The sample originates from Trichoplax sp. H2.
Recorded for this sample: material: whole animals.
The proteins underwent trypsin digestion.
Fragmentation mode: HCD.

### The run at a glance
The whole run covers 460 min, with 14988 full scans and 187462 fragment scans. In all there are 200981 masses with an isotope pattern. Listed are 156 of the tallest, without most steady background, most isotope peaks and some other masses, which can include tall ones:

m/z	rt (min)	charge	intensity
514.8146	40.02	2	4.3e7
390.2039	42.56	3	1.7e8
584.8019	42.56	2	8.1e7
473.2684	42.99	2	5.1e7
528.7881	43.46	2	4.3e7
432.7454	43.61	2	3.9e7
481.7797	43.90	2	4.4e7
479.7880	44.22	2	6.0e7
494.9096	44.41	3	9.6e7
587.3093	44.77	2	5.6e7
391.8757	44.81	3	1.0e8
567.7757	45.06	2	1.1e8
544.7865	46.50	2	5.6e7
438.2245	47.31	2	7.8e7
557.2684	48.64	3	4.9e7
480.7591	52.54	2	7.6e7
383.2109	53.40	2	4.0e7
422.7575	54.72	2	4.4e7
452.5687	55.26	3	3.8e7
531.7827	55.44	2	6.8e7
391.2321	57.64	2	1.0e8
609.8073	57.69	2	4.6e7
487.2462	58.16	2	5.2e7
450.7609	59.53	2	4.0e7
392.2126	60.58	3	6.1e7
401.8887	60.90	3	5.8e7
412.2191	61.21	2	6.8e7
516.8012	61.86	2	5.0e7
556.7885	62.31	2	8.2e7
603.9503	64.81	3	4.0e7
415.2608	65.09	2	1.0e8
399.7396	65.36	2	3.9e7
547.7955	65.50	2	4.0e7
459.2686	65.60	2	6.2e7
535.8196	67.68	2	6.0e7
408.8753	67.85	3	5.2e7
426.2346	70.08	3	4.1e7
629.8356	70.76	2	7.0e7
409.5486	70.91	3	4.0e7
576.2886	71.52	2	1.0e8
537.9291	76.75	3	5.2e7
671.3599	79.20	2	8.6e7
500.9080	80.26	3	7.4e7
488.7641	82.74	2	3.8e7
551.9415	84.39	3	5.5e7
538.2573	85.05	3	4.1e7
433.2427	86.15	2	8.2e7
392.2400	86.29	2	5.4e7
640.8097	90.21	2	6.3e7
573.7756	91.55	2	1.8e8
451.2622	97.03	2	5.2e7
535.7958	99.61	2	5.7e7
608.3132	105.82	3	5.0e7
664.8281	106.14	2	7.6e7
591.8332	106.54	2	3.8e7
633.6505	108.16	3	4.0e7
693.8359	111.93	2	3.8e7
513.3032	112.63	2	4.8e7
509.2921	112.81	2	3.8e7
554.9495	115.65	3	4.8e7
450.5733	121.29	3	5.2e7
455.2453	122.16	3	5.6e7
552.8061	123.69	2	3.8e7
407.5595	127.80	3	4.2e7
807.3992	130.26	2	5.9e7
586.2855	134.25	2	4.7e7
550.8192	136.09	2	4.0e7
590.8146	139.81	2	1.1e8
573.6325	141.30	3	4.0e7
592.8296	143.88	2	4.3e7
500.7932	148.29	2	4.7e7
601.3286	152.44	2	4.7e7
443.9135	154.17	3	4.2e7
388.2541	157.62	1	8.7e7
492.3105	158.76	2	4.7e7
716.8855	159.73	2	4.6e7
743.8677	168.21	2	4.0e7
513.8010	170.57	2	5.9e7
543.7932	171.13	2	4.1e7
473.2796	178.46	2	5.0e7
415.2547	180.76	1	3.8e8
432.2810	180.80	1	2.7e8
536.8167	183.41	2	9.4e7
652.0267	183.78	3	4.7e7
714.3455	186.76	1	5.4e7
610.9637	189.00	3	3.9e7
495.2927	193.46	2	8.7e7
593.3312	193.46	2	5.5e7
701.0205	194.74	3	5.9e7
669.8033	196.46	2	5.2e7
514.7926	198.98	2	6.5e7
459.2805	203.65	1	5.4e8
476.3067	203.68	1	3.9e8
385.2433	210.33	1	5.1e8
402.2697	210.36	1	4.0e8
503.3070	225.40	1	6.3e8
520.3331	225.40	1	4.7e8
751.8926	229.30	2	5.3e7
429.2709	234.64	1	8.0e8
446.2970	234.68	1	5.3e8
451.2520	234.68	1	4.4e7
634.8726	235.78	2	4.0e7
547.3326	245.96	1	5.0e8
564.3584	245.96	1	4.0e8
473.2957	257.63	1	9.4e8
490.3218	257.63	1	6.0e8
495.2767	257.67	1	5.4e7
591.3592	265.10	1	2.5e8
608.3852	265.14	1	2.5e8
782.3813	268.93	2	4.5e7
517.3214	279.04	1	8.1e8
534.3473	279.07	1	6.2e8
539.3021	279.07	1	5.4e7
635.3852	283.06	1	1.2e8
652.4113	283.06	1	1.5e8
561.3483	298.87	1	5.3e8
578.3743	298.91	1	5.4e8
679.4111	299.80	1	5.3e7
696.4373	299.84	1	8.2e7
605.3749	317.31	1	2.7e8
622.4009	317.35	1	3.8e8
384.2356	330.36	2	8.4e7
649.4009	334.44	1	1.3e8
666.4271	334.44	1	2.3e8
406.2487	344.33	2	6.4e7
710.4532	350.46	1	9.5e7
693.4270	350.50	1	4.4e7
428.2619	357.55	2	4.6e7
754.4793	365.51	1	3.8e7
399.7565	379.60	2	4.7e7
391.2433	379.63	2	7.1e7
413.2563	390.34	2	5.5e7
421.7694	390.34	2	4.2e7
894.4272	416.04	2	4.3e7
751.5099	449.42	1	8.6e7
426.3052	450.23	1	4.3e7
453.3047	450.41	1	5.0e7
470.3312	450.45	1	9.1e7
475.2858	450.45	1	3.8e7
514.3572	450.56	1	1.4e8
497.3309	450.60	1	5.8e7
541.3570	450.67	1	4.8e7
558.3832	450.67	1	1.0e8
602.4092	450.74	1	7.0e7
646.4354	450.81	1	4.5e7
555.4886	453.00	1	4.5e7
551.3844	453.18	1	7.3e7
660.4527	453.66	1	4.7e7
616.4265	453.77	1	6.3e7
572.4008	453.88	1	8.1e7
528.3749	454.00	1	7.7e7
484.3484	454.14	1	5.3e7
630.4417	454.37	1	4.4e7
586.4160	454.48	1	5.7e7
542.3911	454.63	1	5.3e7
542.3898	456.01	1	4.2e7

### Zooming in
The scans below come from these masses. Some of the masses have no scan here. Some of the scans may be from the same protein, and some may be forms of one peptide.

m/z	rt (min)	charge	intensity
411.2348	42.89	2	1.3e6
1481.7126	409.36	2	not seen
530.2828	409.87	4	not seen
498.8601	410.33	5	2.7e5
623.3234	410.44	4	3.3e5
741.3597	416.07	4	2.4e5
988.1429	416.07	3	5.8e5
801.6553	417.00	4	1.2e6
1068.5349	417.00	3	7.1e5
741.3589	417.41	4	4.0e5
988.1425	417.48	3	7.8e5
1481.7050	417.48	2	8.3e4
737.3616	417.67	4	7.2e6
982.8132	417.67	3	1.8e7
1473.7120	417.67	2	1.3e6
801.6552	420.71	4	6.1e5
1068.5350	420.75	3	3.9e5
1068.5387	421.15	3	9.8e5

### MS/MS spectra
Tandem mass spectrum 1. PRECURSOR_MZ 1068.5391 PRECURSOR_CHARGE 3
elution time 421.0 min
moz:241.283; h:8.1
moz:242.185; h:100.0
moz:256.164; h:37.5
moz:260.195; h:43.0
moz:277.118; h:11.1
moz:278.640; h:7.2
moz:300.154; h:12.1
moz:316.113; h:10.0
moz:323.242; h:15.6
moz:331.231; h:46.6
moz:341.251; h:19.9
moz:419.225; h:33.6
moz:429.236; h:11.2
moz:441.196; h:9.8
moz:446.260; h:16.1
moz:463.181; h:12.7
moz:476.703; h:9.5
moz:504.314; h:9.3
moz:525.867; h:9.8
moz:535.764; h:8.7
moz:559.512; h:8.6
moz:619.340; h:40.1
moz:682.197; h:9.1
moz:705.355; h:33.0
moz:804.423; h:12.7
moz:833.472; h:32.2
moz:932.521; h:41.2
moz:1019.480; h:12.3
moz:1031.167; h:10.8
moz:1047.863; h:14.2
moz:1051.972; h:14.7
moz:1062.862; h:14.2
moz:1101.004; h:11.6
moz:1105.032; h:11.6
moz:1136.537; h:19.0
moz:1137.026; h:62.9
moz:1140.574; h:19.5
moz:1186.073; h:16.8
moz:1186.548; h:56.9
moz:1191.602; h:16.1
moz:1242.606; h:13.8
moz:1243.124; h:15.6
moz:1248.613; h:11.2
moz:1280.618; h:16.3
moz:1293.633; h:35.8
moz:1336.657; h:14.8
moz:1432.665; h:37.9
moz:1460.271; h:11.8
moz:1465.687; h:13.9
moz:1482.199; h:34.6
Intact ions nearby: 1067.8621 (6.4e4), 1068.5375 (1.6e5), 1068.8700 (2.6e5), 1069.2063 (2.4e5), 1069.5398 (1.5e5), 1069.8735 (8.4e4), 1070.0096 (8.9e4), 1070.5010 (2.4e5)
ID: LKVYDTIVAVDDQLM[+15.9949]EDVAHQVC[+57.0215]VDALK 99%
Source protein: Disks large-like protein 1 (TrispH2_000924, A0ACD6BAH5, Trichoplax sp.)
Labelled peaks: {"260.195": "y2", "331.231": "y3", "446.260": "y4", "705.355": "y6", "804.423": "y7", "1140.574": "y10", "1101.004": "y19++", "1136.537": "y20++", "1242.606": "y22++", "242.185": "b2", "341.251": "b3", "504.314": "b4", "619.340": "b5", "833.472": "b7", "429.236": "y4-NH3", "1336.657": "y12-H2O", "1465.687": "y13-H2O", "323.242": "b3-H2O", "1062.862": "precursor-NH3+++", "300.154": "internal-DAL"}

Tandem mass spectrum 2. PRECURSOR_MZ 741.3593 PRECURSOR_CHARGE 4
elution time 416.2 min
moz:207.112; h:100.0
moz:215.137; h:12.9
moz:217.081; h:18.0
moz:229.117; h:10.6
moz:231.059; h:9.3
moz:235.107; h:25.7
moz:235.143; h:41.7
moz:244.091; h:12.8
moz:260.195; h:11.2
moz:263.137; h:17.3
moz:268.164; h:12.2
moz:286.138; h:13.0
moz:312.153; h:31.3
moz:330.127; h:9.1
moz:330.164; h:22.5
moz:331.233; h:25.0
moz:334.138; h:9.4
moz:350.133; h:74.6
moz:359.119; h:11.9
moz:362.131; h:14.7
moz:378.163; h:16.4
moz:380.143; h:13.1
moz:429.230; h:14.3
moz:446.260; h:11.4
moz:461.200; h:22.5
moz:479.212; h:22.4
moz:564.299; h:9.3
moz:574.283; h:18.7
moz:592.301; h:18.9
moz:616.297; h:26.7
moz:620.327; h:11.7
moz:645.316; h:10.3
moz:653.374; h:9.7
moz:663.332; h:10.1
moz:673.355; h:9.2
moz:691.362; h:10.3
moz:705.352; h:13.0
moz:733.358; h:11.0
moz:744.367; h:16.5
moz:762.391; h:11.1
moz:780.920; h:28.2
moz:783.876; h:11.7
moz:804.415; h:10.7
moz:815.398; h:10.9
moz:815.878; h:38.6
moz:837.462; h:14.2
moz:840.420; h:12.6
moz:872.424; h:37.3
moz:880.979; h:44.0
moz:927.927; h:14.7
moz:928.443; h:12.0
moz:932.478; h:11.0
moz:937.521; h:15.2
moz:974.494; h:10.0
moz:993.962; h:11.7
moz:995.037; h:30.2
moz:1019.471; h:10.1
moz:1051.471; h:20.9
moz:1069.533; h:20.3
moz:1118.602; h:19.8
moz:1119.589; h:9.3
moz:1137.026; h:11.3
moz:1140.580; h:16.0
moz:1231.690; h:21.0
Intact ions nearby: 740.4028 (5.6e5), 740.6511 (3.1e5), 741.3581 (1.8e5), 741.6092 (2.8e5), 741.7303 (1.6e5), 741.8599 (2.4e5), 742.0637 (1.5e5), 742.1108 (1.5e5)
Compared with scan 1, this peptide measures about 241.19 Da lighter. Shared peaks include scan 1's y2, y3, y4, y6, y7 and y10. Shifted by that mass: scan 1's b5 to 378.163 (b3 here).
ID: VYDTIVAVDDQLM[+15.9949]EDVAHQVC[+57.0215]VDALK 99%
Source protein: Disks large-like protein 1 (TrispH2_000924, A0ACD6BAH5, Trichoplax sp.)
Labelled peaks: {"260.195": "y2", "331.233": "y3", "446.260": "y4", "705.352": "y6", "804.415": "y7", "932.478": "y8", "1069.533": "y9", "1140.580": "y10", "620.327": "y11++", "815.878": "y14++", "872.424": "y15++", "993.962": "y17++", "1051.471": "y18++", "263.137": "b2", "378.163": "b3", "479.212": "b4", "592.301": "b5", "691.362": "b6", "762.391": "b7", "429.230": "y4-NH3", "733.358": "y13-H2O++", "783.876": "y14-CH4SO++", "840.420": "y15-CH4SO++", "927.927": "y16-NH3++", "1019.471": "y18-CH4SO++", "461.200": "b4-H2O", "574.283": "b5-H2O", "673.355": "b6-H2O", "235.143": "a2", "564.299": "a5", "286.138": "internal-AVD", "312.153": "internal-DTI-H2O", "330.127": "internal-VDD", "330.164": "internal-DTI", "359.119": "internal-DDQ", "362.131": "internal-YDT-H2O", "380.143": "internal-YDT"}

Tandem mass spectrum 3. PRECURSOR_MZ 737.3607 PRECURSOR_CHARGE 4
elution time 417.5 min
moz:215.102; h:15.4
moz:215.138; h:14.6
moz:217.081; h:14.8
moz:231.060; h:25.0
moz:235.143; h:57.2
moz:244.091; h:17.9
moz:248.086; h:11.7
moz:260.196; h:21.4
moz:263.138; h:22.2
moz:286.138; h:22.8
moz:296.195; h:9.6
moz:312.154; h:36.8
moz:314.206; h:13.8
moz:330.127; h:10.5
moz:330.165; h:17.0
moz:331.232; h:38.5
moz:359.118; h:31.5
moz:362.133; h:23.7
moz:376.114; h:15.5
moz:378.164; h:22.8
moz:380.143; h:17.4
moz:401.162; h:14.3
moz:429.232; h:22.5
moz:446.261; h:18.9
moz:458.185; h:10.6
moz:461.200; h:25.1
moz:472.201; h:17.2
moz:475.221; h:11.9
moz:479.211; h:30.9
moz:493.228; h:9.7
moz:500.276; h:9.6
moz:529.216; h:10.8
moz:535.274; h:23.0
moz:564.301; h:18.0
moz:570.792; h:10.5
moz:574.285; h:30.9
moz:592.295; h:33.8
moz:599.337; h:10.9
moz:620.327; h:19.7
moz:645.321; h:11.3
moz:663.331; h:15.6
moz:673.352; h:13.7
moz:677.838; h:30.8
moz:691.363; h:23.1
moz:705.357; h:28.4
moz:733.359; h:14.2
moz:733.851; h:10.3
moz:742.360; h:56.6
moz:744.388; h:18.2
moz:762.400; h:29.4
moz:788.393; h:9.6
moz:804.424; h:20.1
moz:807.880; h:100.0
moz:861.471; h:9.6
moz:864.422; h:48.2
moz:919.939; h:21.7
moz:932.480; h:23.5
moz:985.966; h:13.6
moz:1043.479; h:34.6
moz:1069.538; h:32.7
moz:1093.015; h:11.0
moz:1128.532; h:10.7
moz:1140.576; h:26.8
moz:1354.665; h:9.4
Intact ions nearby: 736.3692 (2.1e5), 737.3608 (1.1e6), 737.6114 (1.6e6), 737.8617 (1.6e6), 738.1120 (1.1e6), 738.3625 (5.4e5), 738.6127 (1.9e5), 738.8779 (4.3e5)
Relative to scan 2, the neutral mass is about 15.99 Da lighter. The peaks in common include scan 2's y3, y4, y6, y7, y8, y9, y10 and y11++. Moved by the same mass, divided by the ion's charge: that scan's y14++ to 807.880, y15++ to 864.422, y17++ to 985.966, y18++ to 1043.479.
ID: VYDTIVAVDDQLMEDVAHQVC[+57.0215]VDALK 99%
Source protein: Disks large-like protein 1 (TrispH2_000924, A0ACD6BAH5, Trichoplax sp.)
Labelled peaks: {"260.196": "y2", "331.232": "y3", "446.261": "y4", "705.357": "y6", "804.424": "y7", "932.480": "y8", "1069.538": "y9", "535.274": "y9++", "1140.576": "y10", "570.792": "y10++", "620.327": "y11++", "1354.665": "y12", "677.838": "y12++", "742.360": "y13++", "807.880": "y14++", "864.422": "y15++", "985.966": "y17++", "1043.479": "y18++", "1093.015": "y19++", "1128.532": "y20++", "263.138": "b2", "378.164": "b3", "479.211": "b4", "592.295": "b5", "691.363": "b6", "762.400": "b7", "861.471": "b8", "314.206": "y3-NH3", "429.232": "y4-NH3", "733.359": "y13-H2O++", "733.851": "y13-NH3++", "919.939": "y16-NH3++", "461.200": "b4-H2O", "574.285": "b5-H2O", "673.352": "b6-H2O", "744.388": "b7-H2O", "235.143": "a2", "564.301": "a5", "215.102": "internal-VD", "215.138": "internal-TI", "217.081": "internal-DT", "231.060": "internal-DD", "244.091": "internal-DQ", "286.138": "internal-AVD", "312.154": "internal-DTI-H2O", "330.127": "internal-VDD", "330.165": "internal-DTI", "359.118": "internal-DDQ", "362.133": "internal-YDT-H2O", "376.114": "internal-MED", "380.143": "internal-YDT", "401.162": "internal-AVDD", "458.185": "internal-VDDQ", "472.201": "internal-DDQL", "493.228": "internal-YDTI"}

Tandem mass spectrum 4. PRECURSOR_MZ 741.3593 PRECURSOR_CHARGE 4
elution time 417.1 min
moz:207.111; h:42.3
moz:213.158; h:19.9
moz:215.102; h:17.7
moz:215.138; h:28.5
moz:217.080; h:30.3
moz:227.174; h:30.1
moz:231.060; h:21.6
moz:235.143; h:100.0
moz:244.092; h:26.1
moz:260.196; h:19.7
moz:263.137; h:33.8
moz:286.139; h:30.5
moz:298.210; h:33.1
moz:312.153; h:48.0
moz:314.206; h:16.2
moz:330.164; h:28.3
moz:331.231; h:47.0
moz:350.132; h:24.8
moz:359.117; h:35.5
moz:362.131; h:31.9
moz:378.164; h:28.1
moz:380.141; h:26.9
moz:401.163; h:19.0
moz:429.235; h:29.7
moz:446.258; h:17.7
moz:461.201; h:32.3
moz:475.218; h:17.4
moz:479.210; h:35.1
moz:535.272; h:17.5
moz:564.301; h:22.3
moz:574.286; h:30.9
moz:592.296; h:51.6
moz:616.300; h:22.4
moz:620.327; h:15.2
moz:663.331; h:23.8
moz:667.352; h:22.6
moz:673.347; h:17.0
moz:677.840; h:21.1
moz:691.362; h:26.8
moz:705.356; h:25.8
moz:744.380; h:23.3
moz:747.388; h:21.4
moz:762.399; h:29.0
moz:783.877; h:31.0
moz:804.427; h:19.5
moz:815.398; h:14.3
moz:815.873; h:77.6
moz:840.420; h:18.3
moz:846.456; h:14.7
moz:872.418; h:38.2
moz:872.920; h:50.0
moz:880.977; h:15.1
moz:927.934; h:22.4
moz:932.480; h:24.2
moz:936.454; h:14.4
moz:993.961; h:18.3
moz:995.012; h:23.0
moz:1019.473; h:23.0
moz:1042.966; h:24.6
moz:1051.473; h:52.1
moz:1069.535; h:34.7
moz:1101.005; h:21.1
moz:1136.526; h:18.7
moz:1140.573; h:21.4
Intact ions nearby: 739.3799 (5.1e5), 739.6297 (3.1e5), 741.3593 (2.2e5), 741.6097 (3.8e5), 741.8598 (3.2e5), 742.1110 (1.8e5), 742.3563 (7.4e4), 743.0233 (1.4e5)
The same precursor as scan 2. The peaks in common include scan 2's y8, y9, y10, y11++, y14++, y15++, y17++ and y18++.
ID: VYDTIVAVDDQLM[+15.9949]EDVAHQVC[+57.0215]VDALK 99%
Source protein: Disks large-like protein 1 (TrispH2_000924, A0ACD6BAH5, Trichoplax sp.)
Labelled peaks: {"260.196": "y2", "331.231": "y3", "446.258": "y4", "705.356": "y6", "804.427": "y7", "932.480": "y8", "1069.535": "y9", "535.272": "y9++", "1140.573": "y10", "620.327": "y11++", "677.840": "y12++", "815.873": "y14++", "872.418": "y15++", "936.454": "y16++", "993.961": "y17++", "1051.473": "y18++", "1101.005": "y19++", "1136.526": "y20++", "263.137": "b2", "378.164": "b3", "479.210": "b4", "592.296": "b5", "691.362": "b6", "762.399": "b7", "314.206": "y3-NH3", "429.235": "y4-NH3", "783.877": "y14-CH4SO++", "840.420": "y15-CH4SO++", "927.934": "y16-NH3++", "1019.473": "y18-CH4SO++", "1042.966": "y18-NH3++", "461.201": "b4-H2O", "574.286": "b5-H2O", "673.347": "b6-H2O", "744.380": "b7-H2O", "235.143": "a2", "564.301": "a5", "213.158": "internal-IV", "215.102": "internal-VD", "215.138": "internal-TI", "217.080": "internal-DT", "231.060": "internal-DD", "244.092": "internal-DQ", "286.139": "internal-AVD", "312.153": "internal-DTI-H2O", "330.164": "internal-DTI", "359.117": "internal-DDQ", "362.131": "internal-YDT-H2O", "380.141": "internal-YDT", "401.163": "internal-AVDD", "872.920": "y15++ isotope"}

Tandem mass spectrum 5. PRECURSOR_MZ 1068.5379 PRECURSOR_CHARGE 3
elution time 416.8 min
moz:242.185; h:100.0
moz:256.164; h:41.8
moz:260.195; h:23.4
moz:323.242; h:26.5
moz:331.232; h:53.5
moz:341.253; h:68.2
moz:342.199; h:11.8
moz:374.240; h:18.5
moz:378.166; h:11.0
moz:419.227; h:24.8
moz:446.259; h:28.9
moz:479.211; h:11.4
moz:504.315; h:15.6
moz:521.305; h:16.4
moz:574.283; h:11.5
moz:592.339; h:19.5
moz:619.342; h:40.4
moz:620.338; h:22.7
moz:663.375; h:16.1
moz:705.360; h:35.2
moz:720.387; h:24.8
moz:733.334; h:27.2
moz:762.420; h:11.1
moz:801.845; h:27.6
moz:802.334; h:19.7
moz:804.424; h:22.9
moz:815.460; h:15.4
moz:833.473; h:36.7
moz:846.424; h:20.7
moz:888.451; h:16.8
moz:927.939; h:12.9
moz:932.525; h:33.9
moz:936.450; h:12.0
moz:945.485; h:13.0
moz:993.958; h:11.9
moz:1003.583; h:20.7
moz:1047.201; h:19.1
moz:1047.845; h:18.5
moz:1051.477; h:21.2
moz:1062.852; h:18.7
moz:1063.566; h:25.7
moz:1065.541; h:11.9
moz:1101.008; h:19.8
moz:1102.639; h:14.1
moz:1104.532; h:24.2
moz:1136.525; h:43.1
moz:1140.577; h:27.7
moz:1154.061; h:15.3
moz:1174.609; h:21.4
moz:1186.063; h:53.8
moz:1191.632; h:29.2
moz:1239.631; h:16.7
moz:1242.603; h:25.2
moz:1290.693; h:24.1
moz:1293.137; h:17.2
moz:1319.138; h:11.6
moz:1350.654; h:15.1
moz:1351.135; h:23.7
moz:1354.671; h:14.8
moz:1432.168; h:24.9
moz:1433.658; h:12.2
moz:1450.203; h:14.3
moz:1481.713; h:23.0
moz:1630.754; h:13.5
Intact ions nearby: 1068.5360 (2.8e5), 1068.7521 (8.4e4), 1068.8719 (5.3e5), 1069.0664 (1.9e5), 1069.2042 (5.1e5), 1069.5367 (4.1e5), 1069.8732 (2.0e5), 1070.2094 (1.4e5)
Same precursor as scan 1, but 4 min earlier. Recurring here: that scan's y3, y4, y6, y7, y10, y19++, y20++ and y22++.
ID: LKVYDTIVAVDDQLM[+15.9949]EDVAHQVC[+57.0215]VDALK 99%
Source protein: Disks large-like protein 1 (TrispH2_000924, A0ACD6BAH5, Trichoplax sp.)
Labelled peaks: {"260.195": "y2", "331.232": "y3", "446.259": "y4", "705.360": "y6", "804.424": "y7", "1140.577": "y10", "1239.631": "y11", "1354.671": "y12", "1630.754": "y14", "936.450": "y16++", "993.958": "y17++", "1051.477": "y18++", "1101.008": "y19++", "1136.525": "y20++", "1186.063": "y21++", "1242.603": "y22++", "1293.137": "y23++", "1350.654": "y24++", "1432.168": "y25++", "1481.713": "y26++", "242.185": "b2", "341.253": "b3", "504.315": "b4", "619.342": "b5", "720.387": "b6", "833.473": "b7", "1003.583": "b9", "1102.639": "b10", "927.939": "y16-NH3++", "1104.532": "y20-CH4SO++", "1154.061": "y21-CH4SO++", "323.242": "b3-H2O", "815.460": "b7-H2O", "1047.201": "precursor-CH4SO+++", "1062.852": "precursor-NH3+++", "378.166": "internal-VYD", "479.211": "internal-VYDT"}

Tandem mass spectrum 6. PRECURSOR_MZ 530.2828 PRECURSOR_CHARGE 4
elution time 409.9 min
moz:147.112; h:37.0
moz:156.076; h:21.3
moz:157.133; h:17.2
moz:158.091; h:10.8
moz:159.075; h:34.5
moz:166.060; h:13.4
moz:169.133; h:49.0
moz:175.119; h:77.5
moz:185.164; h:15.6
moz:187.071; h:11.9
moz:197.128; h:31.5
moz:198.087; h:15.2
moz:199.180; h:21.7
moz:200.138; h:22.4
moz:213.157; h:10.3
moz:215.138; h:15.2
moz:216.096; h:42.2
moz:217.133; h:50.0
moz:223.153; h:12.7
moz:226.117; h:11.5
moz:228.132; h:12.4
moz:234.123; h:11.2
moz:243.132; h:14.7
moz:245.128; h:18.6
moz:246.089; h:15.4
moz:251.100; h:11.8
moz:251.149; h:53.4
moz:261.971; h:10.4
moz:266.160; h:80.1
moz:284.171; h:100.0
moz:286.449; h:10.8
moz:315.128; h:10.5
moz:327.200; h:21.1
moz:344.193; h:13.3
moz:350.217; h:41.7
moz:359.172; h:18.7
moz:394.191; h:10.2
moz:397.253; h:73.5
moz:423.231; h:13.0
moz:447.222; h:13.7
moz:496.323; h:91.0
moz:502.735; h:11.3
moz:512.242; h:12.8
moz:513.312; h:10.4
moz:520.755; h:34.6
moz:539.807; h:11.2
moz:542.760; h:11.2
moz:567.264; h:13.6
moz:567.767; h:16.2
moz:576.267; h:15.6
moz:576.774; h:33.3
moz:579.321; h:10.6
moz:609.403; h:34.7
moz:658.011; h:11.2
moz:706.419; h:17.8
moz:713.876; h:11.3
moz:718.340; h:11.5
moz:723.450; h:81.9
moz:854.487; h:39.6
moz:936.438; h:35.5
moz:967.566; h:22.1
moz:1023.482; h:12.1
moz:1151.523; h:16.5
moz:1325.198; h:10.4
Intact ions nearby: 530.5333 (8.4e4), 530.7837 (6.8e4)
ID: FPVKDYDASQLMNIVLHK 99%
Source protein: Disks large-like protein 1 (TrispH2_000924, A0ACD6BAH5, Trichoplax sp.)
Labelled peaks: {"147.112": "y1", "284.171": "y2", "397.253": "y3", "496.323": "y4", "609.403": "y5", "723.450": "y6", "854.487": "y7", "967.566": "y8", "245.128": "b2", "344.193": "b3", "936.438": "b8", "1023.482": "b9", "512.242": "b9++", "1151.523": "b10", "576.267": "b10++", "658.011": "b17+++", "266.160": "y2-H2O", "706.419": "y6-NH3", "539.807": "y9-NH3++", "228.132": "b4-NH3++", "567.264": "b10-H2O++", "567.767": "b10-NH3++", "217.133": "a2", "159.075": "internal-AS", "169.133": "internal-PV-CO", "185.164": "internal-IV-CO", "187.071": "internal-DA", "197.128": "internal-PV", "198.087": "internal-SQ-H2O", "213.157": "internal-IV", "216.096": "internal-SQ", "223.153": "internal-LH-CO", "246.089": "internal-MN", "251.149": "internal-LH", "327.200": "internal-NIV", "350.217": "internal-VLH", "359.172": "internal-LMN", "718.340": "internal-PVKDYD"}

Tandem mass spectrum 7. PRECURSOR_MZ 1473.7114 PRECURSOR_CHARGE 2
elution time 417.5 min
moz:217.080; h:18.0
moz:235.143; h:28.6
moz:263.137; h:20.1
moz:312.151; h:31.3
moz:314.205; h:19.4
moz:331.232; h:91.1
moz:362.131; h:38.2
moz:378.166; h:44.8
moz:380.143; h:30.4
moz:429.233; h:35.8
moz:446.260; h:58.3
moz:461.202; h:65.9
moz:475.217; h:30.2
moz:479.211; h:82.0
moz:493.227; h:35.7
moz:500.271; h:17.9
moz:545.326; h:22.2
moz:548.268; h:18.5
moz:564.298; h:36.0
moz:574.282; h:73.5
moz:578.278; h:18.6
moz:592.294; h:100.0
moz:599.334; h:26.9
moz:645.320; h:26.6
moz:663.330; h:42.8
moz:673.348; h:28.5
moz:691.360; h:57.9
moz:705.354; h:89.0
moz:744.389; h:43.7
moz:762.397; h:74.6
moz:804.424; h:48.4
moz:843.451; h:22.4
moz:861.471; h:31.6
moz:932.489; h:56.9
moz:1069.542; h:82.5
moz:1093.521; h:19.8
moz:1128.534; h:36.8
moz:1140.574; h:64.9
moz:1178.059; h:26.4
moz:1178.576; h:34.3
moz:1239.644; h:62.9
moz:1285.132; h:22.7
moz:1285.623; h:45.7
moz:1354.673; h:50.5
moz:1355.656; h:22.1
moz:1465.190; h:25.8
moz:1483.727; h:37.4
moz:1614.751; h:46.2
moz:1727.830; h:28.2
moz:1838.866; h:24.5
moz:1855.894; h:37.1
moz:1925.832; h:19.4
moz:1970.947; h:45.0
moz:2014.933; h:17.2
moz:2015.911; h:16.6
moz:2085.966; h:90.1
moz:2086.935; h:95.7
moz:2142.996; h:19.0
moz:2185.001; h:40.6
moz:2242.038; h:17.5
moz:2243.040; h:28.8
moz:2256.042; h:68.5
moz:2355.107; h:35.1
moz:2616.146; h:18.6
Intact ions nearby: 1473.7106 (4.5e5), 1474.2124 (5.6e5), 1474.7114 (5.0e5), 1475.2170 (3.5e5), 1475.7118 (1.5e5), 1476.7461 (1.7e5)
Same neutral mass as scan 3, at another charge and at about the same time. Shared peaks include that scan's y4, y6, y7, y8, y9, y10, y12 and y20++.
ID: VYDTIVAVDDQLMEDVAHQVC[+57.0215]VDALK 99%
Source protein: Disks large-like protein 1 (TrispH2_000924, A0ACD6BAH5, Trichoplax sp.)
Labelled peaks: {"331.232": "y3", "446.260": "y4", "545.326": "y5", "705.354": "y6", "804.424": "y7", "932.489": "y8", "1069.542": "y9", "1140.574": "y10", "1239.644": "y11", "1354.673": "y12", "1483.727": "y13", "1614.751": "y14", "1727.830": "y15", "1855.894": "y16", "1970.947": "y17", "2085.966": "y18", "2185.001": "y19", "2256.042": "y20", "1128.534": "y20++", "2355.107": "y21", "1178.059": "y21++", "1285.132": "y23++", "263.137": "b2", "378.166": "b3", "479.211": "b4", "592.294": "b5", "691.360": "b6", "762.397": "b7", "861.471": "b8", "2014.933": "b18", "2142.996": "b19", "2242.038": "b20", "2616.146": "b23", "314.205": "y3-NH3", "429.233": "y4-NH3", "1838.866": "y16-NH3", "461.202": "b4-H2O", "574.282": "b5-H2O", "673.348": "b6-H2O", "744.389": "b7-H2O", "843.451": "b8-H2O", "235.143": "a2", "564.298": "a5", "1465.190": "precursor-NH3++", "217.080": "internal-DT", "362.131": "internal-YDT-H2O", "380.143": "internal-YDT", "493.227": "internal-YDTI", "1285.623": "y23++ isotope", "2243.040": "b20 isotope"}

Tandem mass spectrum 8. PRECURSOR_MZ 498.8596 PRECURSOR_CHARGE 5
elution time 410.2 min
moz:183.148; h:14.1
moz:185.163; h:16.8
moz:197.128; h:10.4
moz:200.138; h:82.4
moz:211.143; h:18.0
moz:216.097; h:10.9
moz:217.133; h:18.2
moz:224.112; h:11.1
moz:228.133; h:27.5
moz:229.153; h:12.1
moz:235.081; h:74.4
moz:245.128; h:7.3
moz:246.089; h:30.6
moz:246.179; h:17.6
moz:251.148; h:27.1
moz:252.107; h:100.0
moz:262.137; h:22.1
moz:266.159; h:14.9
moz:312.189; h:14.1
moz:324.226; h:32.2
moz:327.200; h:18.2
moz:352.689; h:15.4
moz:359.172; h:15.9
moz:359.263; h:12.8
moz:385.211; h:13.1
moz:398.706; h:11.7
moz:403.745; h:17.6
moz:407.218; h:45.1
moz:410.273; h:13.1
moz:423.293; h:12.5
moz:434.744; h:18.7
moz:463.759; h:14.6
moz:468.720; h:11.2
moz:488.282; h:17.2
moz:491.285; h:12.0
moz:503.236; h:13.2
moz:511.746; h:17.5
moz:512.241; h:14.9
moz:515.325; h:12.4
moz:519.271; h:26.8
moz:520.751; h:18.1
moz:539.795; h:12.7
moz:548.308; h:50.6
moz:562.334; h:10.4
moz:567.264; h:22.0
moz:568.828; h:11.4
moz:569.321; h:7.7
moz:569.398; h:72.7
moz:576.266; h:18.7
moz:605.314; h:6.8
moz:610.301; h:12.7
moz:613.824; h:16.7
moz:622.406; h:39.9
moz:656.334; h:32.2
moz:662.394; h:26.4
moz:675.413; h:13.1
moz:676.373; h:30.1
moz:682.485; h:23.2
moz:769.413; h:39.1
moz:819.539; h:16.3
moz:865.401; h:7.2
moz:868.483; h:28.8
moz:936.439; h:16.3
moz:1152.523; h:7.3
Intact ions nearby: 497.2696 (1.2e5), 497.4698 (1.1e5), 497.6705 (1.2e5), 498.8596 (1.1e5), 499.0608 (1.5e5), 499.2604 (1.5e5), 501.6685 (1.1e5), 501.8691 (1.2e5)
Against scan 6, the neutral mass is about 372.16 Da heavier. The peaks in common include scan 6's b2, b8, b9++ and b10++. Shifted by that mass: that scan's y1 to 519.271 (y4 here), y2 to 656.334 (y5 here), y3 to 769.413 (y6 here), y4 to 868.483 (y7 here).
ID: FPVKDYDASQLMNIVLHKEDK 99%
Source protein: Disks large-like protein 1 (TrispH2_000924, A0ACD6BAH5, Trichoplax sp.)
Labelled peaks: {"262.137": "y2", "519.271": "y4", "656.334": "y5", "769.413": "y6", "385.211": "y6++", "868.483": "y7", "434.744": "y7++", "491.285": "y8++", "548.308": "y9++", "613.824": "y10++", "245.128": "b2", "865.401": "b7", "936.439": "b8", "468.720": "b8++", "512.241": "b9++", "576.266": "b10++", "539.795": "y9-NH3++", "605.314": "y10-NH3++", "228.133": "b4-NH3++", "503.236": "b9-H2O++", "567.264": "b10-H2O++", "217.133": "a2", "327.200": "internal-NIV", "359.172": "internal-LMN"}

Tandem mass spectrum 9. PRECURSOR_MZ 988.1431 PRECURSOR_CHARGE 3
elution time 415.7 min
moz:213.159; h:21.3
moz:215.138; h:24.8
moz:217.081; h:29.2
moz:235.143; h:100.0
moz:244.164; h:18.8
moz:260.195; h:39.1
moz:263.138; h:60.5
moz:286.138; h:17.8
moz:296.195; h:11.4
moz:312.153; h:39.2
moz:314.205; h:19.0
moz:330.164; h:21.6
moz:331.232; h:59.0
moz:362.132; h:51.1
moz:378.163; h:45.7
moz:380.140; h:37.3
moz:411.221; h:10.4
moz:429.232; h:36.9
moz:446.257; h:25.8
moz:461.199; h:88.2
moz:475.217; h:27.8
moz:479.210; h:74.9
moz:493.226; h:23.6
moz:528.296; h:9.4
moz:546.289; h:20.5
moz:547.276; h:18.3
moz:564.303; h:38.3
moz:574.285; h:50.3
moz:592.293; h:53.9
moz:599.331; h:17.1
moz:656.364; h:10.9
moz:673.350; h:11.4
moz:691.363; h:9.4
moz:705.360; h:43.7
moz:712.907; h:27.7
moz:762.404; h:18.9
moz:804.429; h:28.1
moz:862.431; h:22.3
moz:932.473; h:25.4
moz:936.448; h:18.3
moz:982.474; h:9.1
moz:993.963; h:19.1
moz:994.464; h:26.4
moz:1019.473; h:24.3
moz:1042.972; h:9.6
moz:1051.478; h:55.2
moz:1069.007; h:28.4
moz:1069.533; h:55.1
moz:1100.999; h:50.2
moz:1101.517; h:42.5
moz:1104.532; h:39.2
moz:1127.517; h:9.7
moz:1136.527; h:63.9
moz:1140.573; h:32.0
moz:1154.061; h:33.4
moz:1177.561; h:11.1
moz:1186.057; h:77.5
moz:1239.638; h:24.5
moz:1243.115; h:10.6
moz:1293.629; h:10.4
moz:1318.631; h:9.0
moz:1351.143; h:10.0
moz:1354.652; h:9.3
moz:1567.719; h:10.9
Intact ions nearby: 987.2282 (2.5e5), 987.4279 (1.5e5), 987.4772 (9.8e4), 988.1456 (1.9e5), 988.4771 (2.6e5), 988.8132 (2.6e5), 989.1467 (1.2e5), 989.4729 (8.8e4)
The same neutral mass as scan 2, in a different charge state and at about the same time. Recurring here: that scan's y4, y6, y7, y8, y9, y10, y17++ and y18++.
ID: VYDTIVAVDDQLM[+15.9949]EDVAHQVC[+57.0215]VDALK 99%
Source protein: Disks large-like protein 1 (TrispH2_000924, A0ACD6BAH5, Trichoplax sp.)
Labelled peaks: {"260.195": "y2", "331.232": "y3", "446.257": "y4", "705.360": "y6", "804.429": "y7", "932.473": "y8", "1069.533": "y9", "1140.573": "y10", "1239.638": "y11", "1354.652": "y12", "936.448": "y16++", "993.963": "y17++", "1051.478": "y18++", "1100.999": "y19++", "1136.527": "y20++", "1186.057": "y21++", "263.138": "b2", "378.163": "b3", "479.210": "b4", "592.293": "b5", "691.363": "b6", "762.404": "b7", "314.205": "y3-NH3", "429.232": "y4-NH3", "528.296": "y5-NH3", "1019.473": "y18-CH4SO++", "1042.972": "y18-NH3++", "1069.007": "y19-CH4SO++", "1104.532": "y20-CH4SO++", "1127.517": "y20-H2O++", "1154.061": "y21-CH4SO++", "1177.561": "y21-NH3++", "461.199": "b4-H2O", "574.285": "b5-H2O", "673.350": "b6-H2O", "235.143": "a2", "564.303": "a5", "982.474": "precursor-NH3+++", "213.159": "internal-IV", "215.138": "internal-TI", "217.081": "internal-DT", "286.138": "internal-AVD", "312.153": "internal-DTI-H2O", "330.164": "internal-DTI", "362.132": "internal-YDT-H2O", "380.140": "internal-YDT", "493.226": "internal-YDTI", "994.464": "y17++ isotope"}

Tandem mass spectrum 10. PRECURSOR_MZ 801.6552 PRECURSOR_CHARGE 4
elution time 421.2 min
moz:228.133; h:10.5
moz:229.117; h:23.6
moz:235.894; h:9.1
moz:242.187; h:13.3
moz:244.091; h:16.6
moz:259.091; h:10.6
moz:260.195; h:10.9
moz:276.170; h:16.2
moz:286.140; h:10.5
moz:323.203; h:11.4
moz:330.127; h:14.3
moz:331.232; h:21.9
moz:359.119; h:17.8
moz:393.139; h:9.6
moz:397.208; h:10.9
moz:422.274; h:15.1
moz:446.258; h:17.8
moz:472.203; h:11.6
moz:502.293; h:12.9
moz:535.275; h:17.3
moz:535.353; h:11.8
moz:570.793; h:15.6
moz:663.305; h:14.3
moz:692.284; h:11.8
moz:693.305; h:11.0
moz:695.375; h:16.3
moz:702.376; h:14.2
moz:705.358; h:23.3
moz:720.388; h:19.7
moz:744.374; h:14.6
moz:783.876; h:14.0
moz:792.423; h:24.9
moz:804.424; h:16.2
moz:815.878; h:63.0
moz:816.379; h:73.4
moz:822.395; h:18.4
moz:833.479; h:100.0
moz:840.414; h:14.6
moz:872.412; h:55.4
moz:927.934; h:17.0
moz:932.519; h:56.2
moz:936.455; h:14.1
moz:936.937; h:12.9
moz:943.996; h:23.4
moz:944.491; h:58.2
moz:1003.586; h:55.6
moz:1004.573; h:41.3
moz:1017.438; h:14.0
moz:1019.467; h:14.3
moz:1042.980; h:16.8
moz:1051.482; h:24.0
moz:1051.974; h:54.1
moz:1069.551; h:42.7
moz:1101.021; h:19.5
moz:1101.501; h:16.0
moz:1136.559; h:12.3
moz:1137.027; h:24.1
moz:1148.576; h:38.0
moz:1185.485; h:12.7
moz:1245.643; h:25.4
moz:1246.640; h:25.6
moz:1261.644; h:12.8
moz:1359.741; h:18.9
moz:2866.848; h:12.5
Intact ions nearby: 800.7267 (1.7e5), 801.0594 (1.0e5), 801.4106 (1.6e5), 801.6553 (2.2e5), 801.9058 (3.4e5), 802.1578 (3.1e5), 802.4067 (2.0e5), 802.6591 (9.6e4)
Same neutral mass as scan 5, in a different charge state, but 4 min later. Shared peaks include scan 5's y2, y3, y4, y6, y7, y16++, y18++ and y19++.
ID: LKVYDTIVAVDDQLM[+15.9949]EDVAHQVC[+57.0215]VDALK 99%
Source protein: Disks large-like protein 1 (TrispH2_000924, A0ACD6BAH5, Trichoplax sp.)
Labelled peaks: {"260.195": "y2", "331.232": "y3", "446.258": "y4", "705.358": "y6", "804.424": "y7", "1069.551": "y9", "535.275": "y9++", "570.793": "y10++", "815.878": "y14++", "872.412": "y15++", "936.455": "y16++", "1051.482": "y18++", "1101.021": "y19++", "242.187": "b2", "720.388": "b6", "833.479": "b7", "1003.586": "b9", "502.293": "b9++", "1136.559": "b20++", "783.876": "y14-CH4SO++", "927.934": "y16-NH3++", "1042.980": "y18-NH3++", "702.376": "b6-H2O", "228.133": "internal-QV", "244.091": "internal-DQ", "286.140": "internal-AVD", "330.127": "internal-VDD", "359.119": "internal-DDQ", "472.203": "internal-DDQL", "816.379": "y14++ isotope"}

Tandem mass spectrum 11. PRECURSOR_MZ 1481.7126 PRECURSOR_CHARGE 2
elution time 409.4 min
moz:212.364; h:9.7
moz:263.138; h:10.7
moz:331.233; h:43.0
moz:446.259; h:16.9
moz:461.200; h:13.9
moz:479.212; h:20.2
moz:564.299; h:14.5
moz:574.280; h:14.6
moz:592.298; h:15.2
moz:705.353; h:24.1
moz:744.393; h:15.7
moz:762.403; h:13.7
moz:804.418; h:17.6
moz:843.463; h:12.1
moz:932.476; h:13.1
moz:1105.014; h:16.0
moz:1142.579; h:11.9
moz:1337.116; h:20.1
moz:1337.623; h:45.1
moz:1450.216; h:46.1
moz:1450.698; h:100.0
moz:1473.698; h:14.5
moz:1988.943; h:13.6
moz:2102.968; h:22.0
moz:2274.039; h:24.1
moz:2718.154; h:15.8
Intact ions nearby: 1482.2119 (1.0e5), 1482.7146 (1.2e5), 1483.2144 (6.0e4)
The same neutral mass as scan 2, in a different charge state, but 7 min earlier. Recurring here: that scan's b4, b5, b7, y3, y4, y6, y7 and y8.
ID: VYDTIVAVDDQLM[+15.9949]EDVAHQVC[+57.0215]VDALK 90%
Source protein: Disks large-like protein 1 (TrispH2_000924, A0ACD6BAH5, Trichoplax sp.)
Labelled peaks: {"331.233": "y3", "446.259": "y4", "705.353": "y6", "804.418": "y7", "932.476": "y8", "263.138": "b2", "479.212": "b4", "592.298": "b5", "762.403": "b7", "461.200": "b4-H2O", "574.280": "b5-H2O", "744.393": "b7-H2O", "843.463": "b8-H2O", "564.299": "a5"}

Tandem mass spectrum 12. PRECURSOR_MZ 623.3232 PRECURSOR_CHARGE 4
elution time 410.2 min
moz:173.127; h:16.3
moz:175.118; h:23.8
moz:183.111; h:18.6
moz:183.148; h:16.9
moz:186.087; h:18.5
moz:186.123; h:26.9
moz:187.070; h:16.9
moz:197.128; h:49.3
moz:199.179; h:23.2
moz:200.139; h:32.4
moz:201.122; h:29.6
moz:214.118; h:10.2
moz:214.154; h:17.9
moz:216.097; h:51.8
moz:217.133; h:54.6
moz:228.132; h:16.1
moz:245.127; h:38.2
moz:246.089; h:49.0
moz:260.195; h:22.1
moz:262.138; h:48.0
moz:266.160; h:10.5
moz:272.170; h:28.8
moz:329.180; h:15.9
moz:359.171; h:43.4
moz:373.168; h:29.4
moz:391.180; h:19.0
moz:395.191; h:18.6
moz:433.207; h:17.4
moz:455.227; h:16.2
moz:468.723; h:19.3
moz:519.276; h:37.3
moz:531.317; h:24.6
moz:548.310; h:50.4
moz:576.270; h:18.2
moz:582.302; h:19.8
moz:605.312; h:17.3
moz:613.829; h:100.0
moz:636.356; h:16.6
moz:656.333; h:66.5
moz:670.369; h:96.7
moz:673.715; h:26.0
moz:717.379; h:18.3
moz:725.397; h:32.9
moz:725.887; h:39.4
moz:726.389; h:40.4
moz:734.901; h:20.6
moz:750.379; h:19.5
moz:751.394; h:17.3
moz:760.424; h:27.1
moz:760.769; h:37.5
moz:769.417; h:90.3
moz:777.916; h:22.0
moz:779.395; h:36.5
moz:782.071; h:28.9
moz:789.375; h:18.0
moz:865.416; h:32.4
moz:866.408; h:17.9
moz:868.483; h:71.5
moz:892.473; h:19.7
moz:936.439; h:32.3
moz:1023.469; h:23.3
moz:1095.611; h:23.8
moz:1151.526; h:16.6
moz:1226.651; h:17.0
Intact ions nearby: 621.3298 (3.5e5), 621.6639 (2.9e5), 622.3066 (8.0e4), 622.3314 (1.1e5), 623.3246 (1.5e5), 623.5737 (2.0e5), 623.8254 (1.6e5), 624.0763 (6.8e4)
The same neutral mass as scan 8, at another charge and at about the same time. Shared peaks include scan 8's b10++, y2, y4, y5, y6, y7, y9++ and y10++.
ID: FPVKDYDASQLMNIVLHKEDK 99%
Source protein: Disks large-like protein 1 (TrispH2_000924, A0ACD6BAH5, Trichoplax sp.)
Labelled peaks: {"262.138": "y2", "391.180": "y3", "519.276": "y4", "656.333": "y5", "769.417": "y6", "868.483": "y7", "1095.611": "y9", "548.310": "y9++", "1226.651": "y10", "613.829": "y10++", "670.369": "y11++", "777.916": "y13++", "245.127": "b2", "750.379": "b6", "433.207": "b7++", "936.439": "b8", "468.723": "b8++", "1023.469": "b9", "1151.526": "b10", "576.270": "b10++", "373.168": "y3-H2O", "605.312": "y10-NH3++", "725.397": "y12-H2O++", "725.887": "y12-NH3++", "228.132": "b4-NH3++", "217.133": "a2", "187.070": "internal-DA", "197.128": "internal-PV", "216.097": "internal-SQ", "246.089": "internal-MN", "266.160": "internal-HK", "329.180": "internal-SQL", "359.171": "internal-LMN", "726.389": "y12-NH3++ isotope"}

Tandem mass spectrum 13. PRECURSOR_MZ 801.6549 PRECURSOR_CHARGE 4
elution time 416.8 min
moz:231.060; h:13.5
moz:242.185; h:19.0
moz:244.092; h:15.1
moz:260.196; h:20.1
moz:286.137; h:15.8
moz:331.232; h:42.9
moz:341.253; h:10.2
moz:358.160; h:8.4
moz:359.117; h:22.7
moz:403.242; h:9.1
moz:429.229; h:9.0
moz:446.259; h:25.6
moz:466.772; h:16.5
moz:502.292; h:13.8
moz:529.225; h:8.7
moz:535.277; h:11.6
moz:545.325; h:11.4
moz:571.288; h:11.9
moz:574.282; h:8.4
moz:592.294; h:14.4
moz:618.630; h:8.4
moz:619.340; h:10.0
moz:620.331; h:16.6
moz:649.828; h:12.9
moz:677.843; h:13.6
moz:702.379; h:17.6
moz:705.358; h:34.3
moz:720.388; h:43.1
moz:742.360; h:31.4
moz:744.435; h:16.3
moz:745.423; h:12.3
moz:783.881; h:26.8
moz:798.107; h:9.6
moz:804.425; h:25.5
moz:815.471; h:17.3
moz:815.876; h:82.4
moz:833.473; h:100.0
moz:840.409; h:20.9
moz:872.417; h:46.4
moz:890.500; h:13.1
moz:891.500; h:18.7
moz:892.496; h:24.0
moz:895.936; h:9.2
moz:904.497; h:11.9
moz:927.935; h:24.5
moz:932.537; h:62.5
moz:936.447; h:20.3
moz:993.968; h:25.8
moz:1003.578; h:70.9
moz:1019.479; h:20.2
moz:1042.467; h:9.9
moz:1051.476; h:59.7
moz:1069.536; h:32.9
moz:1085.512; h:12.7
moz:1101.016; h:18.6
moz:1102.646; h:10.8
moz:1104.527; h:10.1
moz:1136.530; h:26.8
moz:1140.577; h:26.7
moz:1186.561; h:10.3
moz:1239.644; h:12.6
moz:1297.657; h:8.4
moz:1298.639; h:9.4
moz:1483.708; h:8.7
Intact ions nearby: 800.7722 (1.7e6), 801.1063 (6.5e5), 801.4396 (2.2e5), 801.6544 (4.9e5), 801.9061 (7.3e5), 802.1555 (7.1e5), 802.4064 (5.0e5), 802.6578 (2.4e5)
Same precursor as scan 10, but 4 min earlier. Shared peaks include scan 10's y7, y9, y9++, y14++, y15++, y16++, y18++ and y19++.
ID: LKVYDTIVAVDDQLM[+15.9949]EDVAHQVC[+57.0215]VDALK 99%
Source protein: Disks large-like protein 1 (TrispH2_000924, A0ACD6BAH5, Trichoplax sp.)
Labelled peaks: {"260.196": "y2", "331.232": "y3", "446.259": "y4", "545.325": "y5", "705.358": "y6", "804.425": "y7", "1069.536": "y9", "535.277": "y9++", "1140.577": "y10", "1239.644": "y11", "620.331": "y11++", "677.843": "y12++", "1483.708": "y13", "742.360": "y13++", "815.876": "y14++", "872.417": "y15++", "936.447": "y16++", "993.968": "y17++", "1051.476": "y18++", "1101.016": "y19++", "1136.530": "y20++", "242.185": "b2", "341.253": "b3", "619.340": "b5", "720.388": "b6", "833.473": "b7", "932.537": "b8", "466.772": "b8++", "1003.578": "b9", "502.292": "b9++", "1102.646": "b10", "429.229": "y4-NH3", "783.881": "y14-CH4SO++", "927.935": "y16-NH3++", "1019.479": "y18-CH4SO++", "1042.467": "y18-H2O++", "1104.527": "y20-CH4SO++", "702.379": "b6-H2O", "815.471": "b7-H2O", "231.060": "internal-DD", "244.092": "internal-DQ", "286.137": "internal-AVD", "359.117": "internal-DDQ"}

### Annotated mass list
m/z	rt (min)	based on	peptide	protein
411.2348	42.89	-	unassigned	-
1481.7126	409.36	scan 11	VYDTIVAVDDQLM[+15.9949]EDVAHQVC[+57.0215]VDALK	Disks large-like protein 1 (A0ACD6BAH5)
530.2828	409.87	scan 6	FPVKDYDASQLMNIVLHK	Disks large-like protein 1 (A0ACD6BAH5)
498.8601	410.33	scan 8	FPVKDYDASQLMNIVLHKEDK	Disks large-like protein 1 (A0ACD6BAH5)
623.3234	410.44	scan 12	FPVKDYDASQLMNIVLHKEDK	Disks large-like protein 1 (A0ACD6BAH5)
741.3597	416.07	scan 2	VYDTIVAVDDQLM[+15.9949]EDVAHQVC[+57.0215]VDALK	Disks large-like protein 1 (A0ACD6BAH5)
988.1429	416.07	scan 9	VYDTIVAVDDQLM[+15.9949]EDVAHQVC[+57.0215]VDALK	Disks large-like protein 1 (A0ACD6BAH5)
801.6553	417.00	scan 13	LKVYDTIVAVDDQLM[+15.9949]EDVAHQVC[+57.0215]VDALK	Disks large-like protein 1 (A0ACD6BAH5)
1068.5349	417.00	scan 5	LKVYDTIVAVDDQLM[+15.9949]EDVAHQVC[+57.0215]VDALK	Disks large-like protein 1 (A0ACD6BAH5)
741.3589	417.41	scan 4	VYDTIVAVDDQLM[+15.9949]EDVAHQVC[+57.0215]VDALK	Disks large-like protein 1 (A0ACD6BAH5)
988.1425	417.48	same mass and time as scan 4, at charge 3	VYDTIVAVDDQLM[+15.9949]EDVAHQVC[+57.0215]VDALK	Disks large-like protein 1 (A0ACD6BAH5)
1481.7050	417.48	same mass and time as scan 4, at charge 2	VYDTIVAVDDQLM[+15.9949]EDVAHQVC[+57.0215]VDALK	Disks large-like protein 1 (A0ACD6BAH5)
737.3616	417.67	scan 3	VYDTIVAVDDQLMEDVAHQVC[+57.0215]VDALK	Disks large-like protein 1 (A0ACD6BAH5)
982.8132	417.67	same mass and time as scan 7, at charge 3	VYDTIVAVDDQLMEDVAHQVC[+57.0215]VDALK	Disks large-like protein 1 (A0ACD6BAH5)
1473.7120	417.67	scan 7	VYDTIVAVDDQLMEDVAHQVC[+57.0215]VDALK	Disks large-like protein 1 (A0ACD6BAH5)
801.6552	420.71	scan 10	LKVYDTIVAVDDQLM[+15.9949]EDVAHQVC[+57.0215]VDALK	Disks large-like protein 1 (A0ACD6BAH5)
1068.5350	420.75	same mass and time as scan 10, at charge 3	LKVYDTIVAVDDQLM[+15.9949]EDVAHQVC[+57.0215]VDALK	Disks large-like protein 1 (A0ACD6BAH5)
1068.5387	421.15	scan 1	LKVYDTIVAVDDQLM[+15.9949]EDVAHQVC[+57.0215]VDALK	Disks large-like protein 1 (A0ACD6BAH5)

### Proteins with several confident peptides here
- Scans 1, 2, 3, 4, 5, 6, 7, 8, 9, 10, 11, 12 and 13: 4 peptides of Disks large-like protein 1 (TrispH2_000924, A0ACD6BAH5, Trichoplax sp.). These scans cover residues 204-231 and 244-264 of its 853 residues.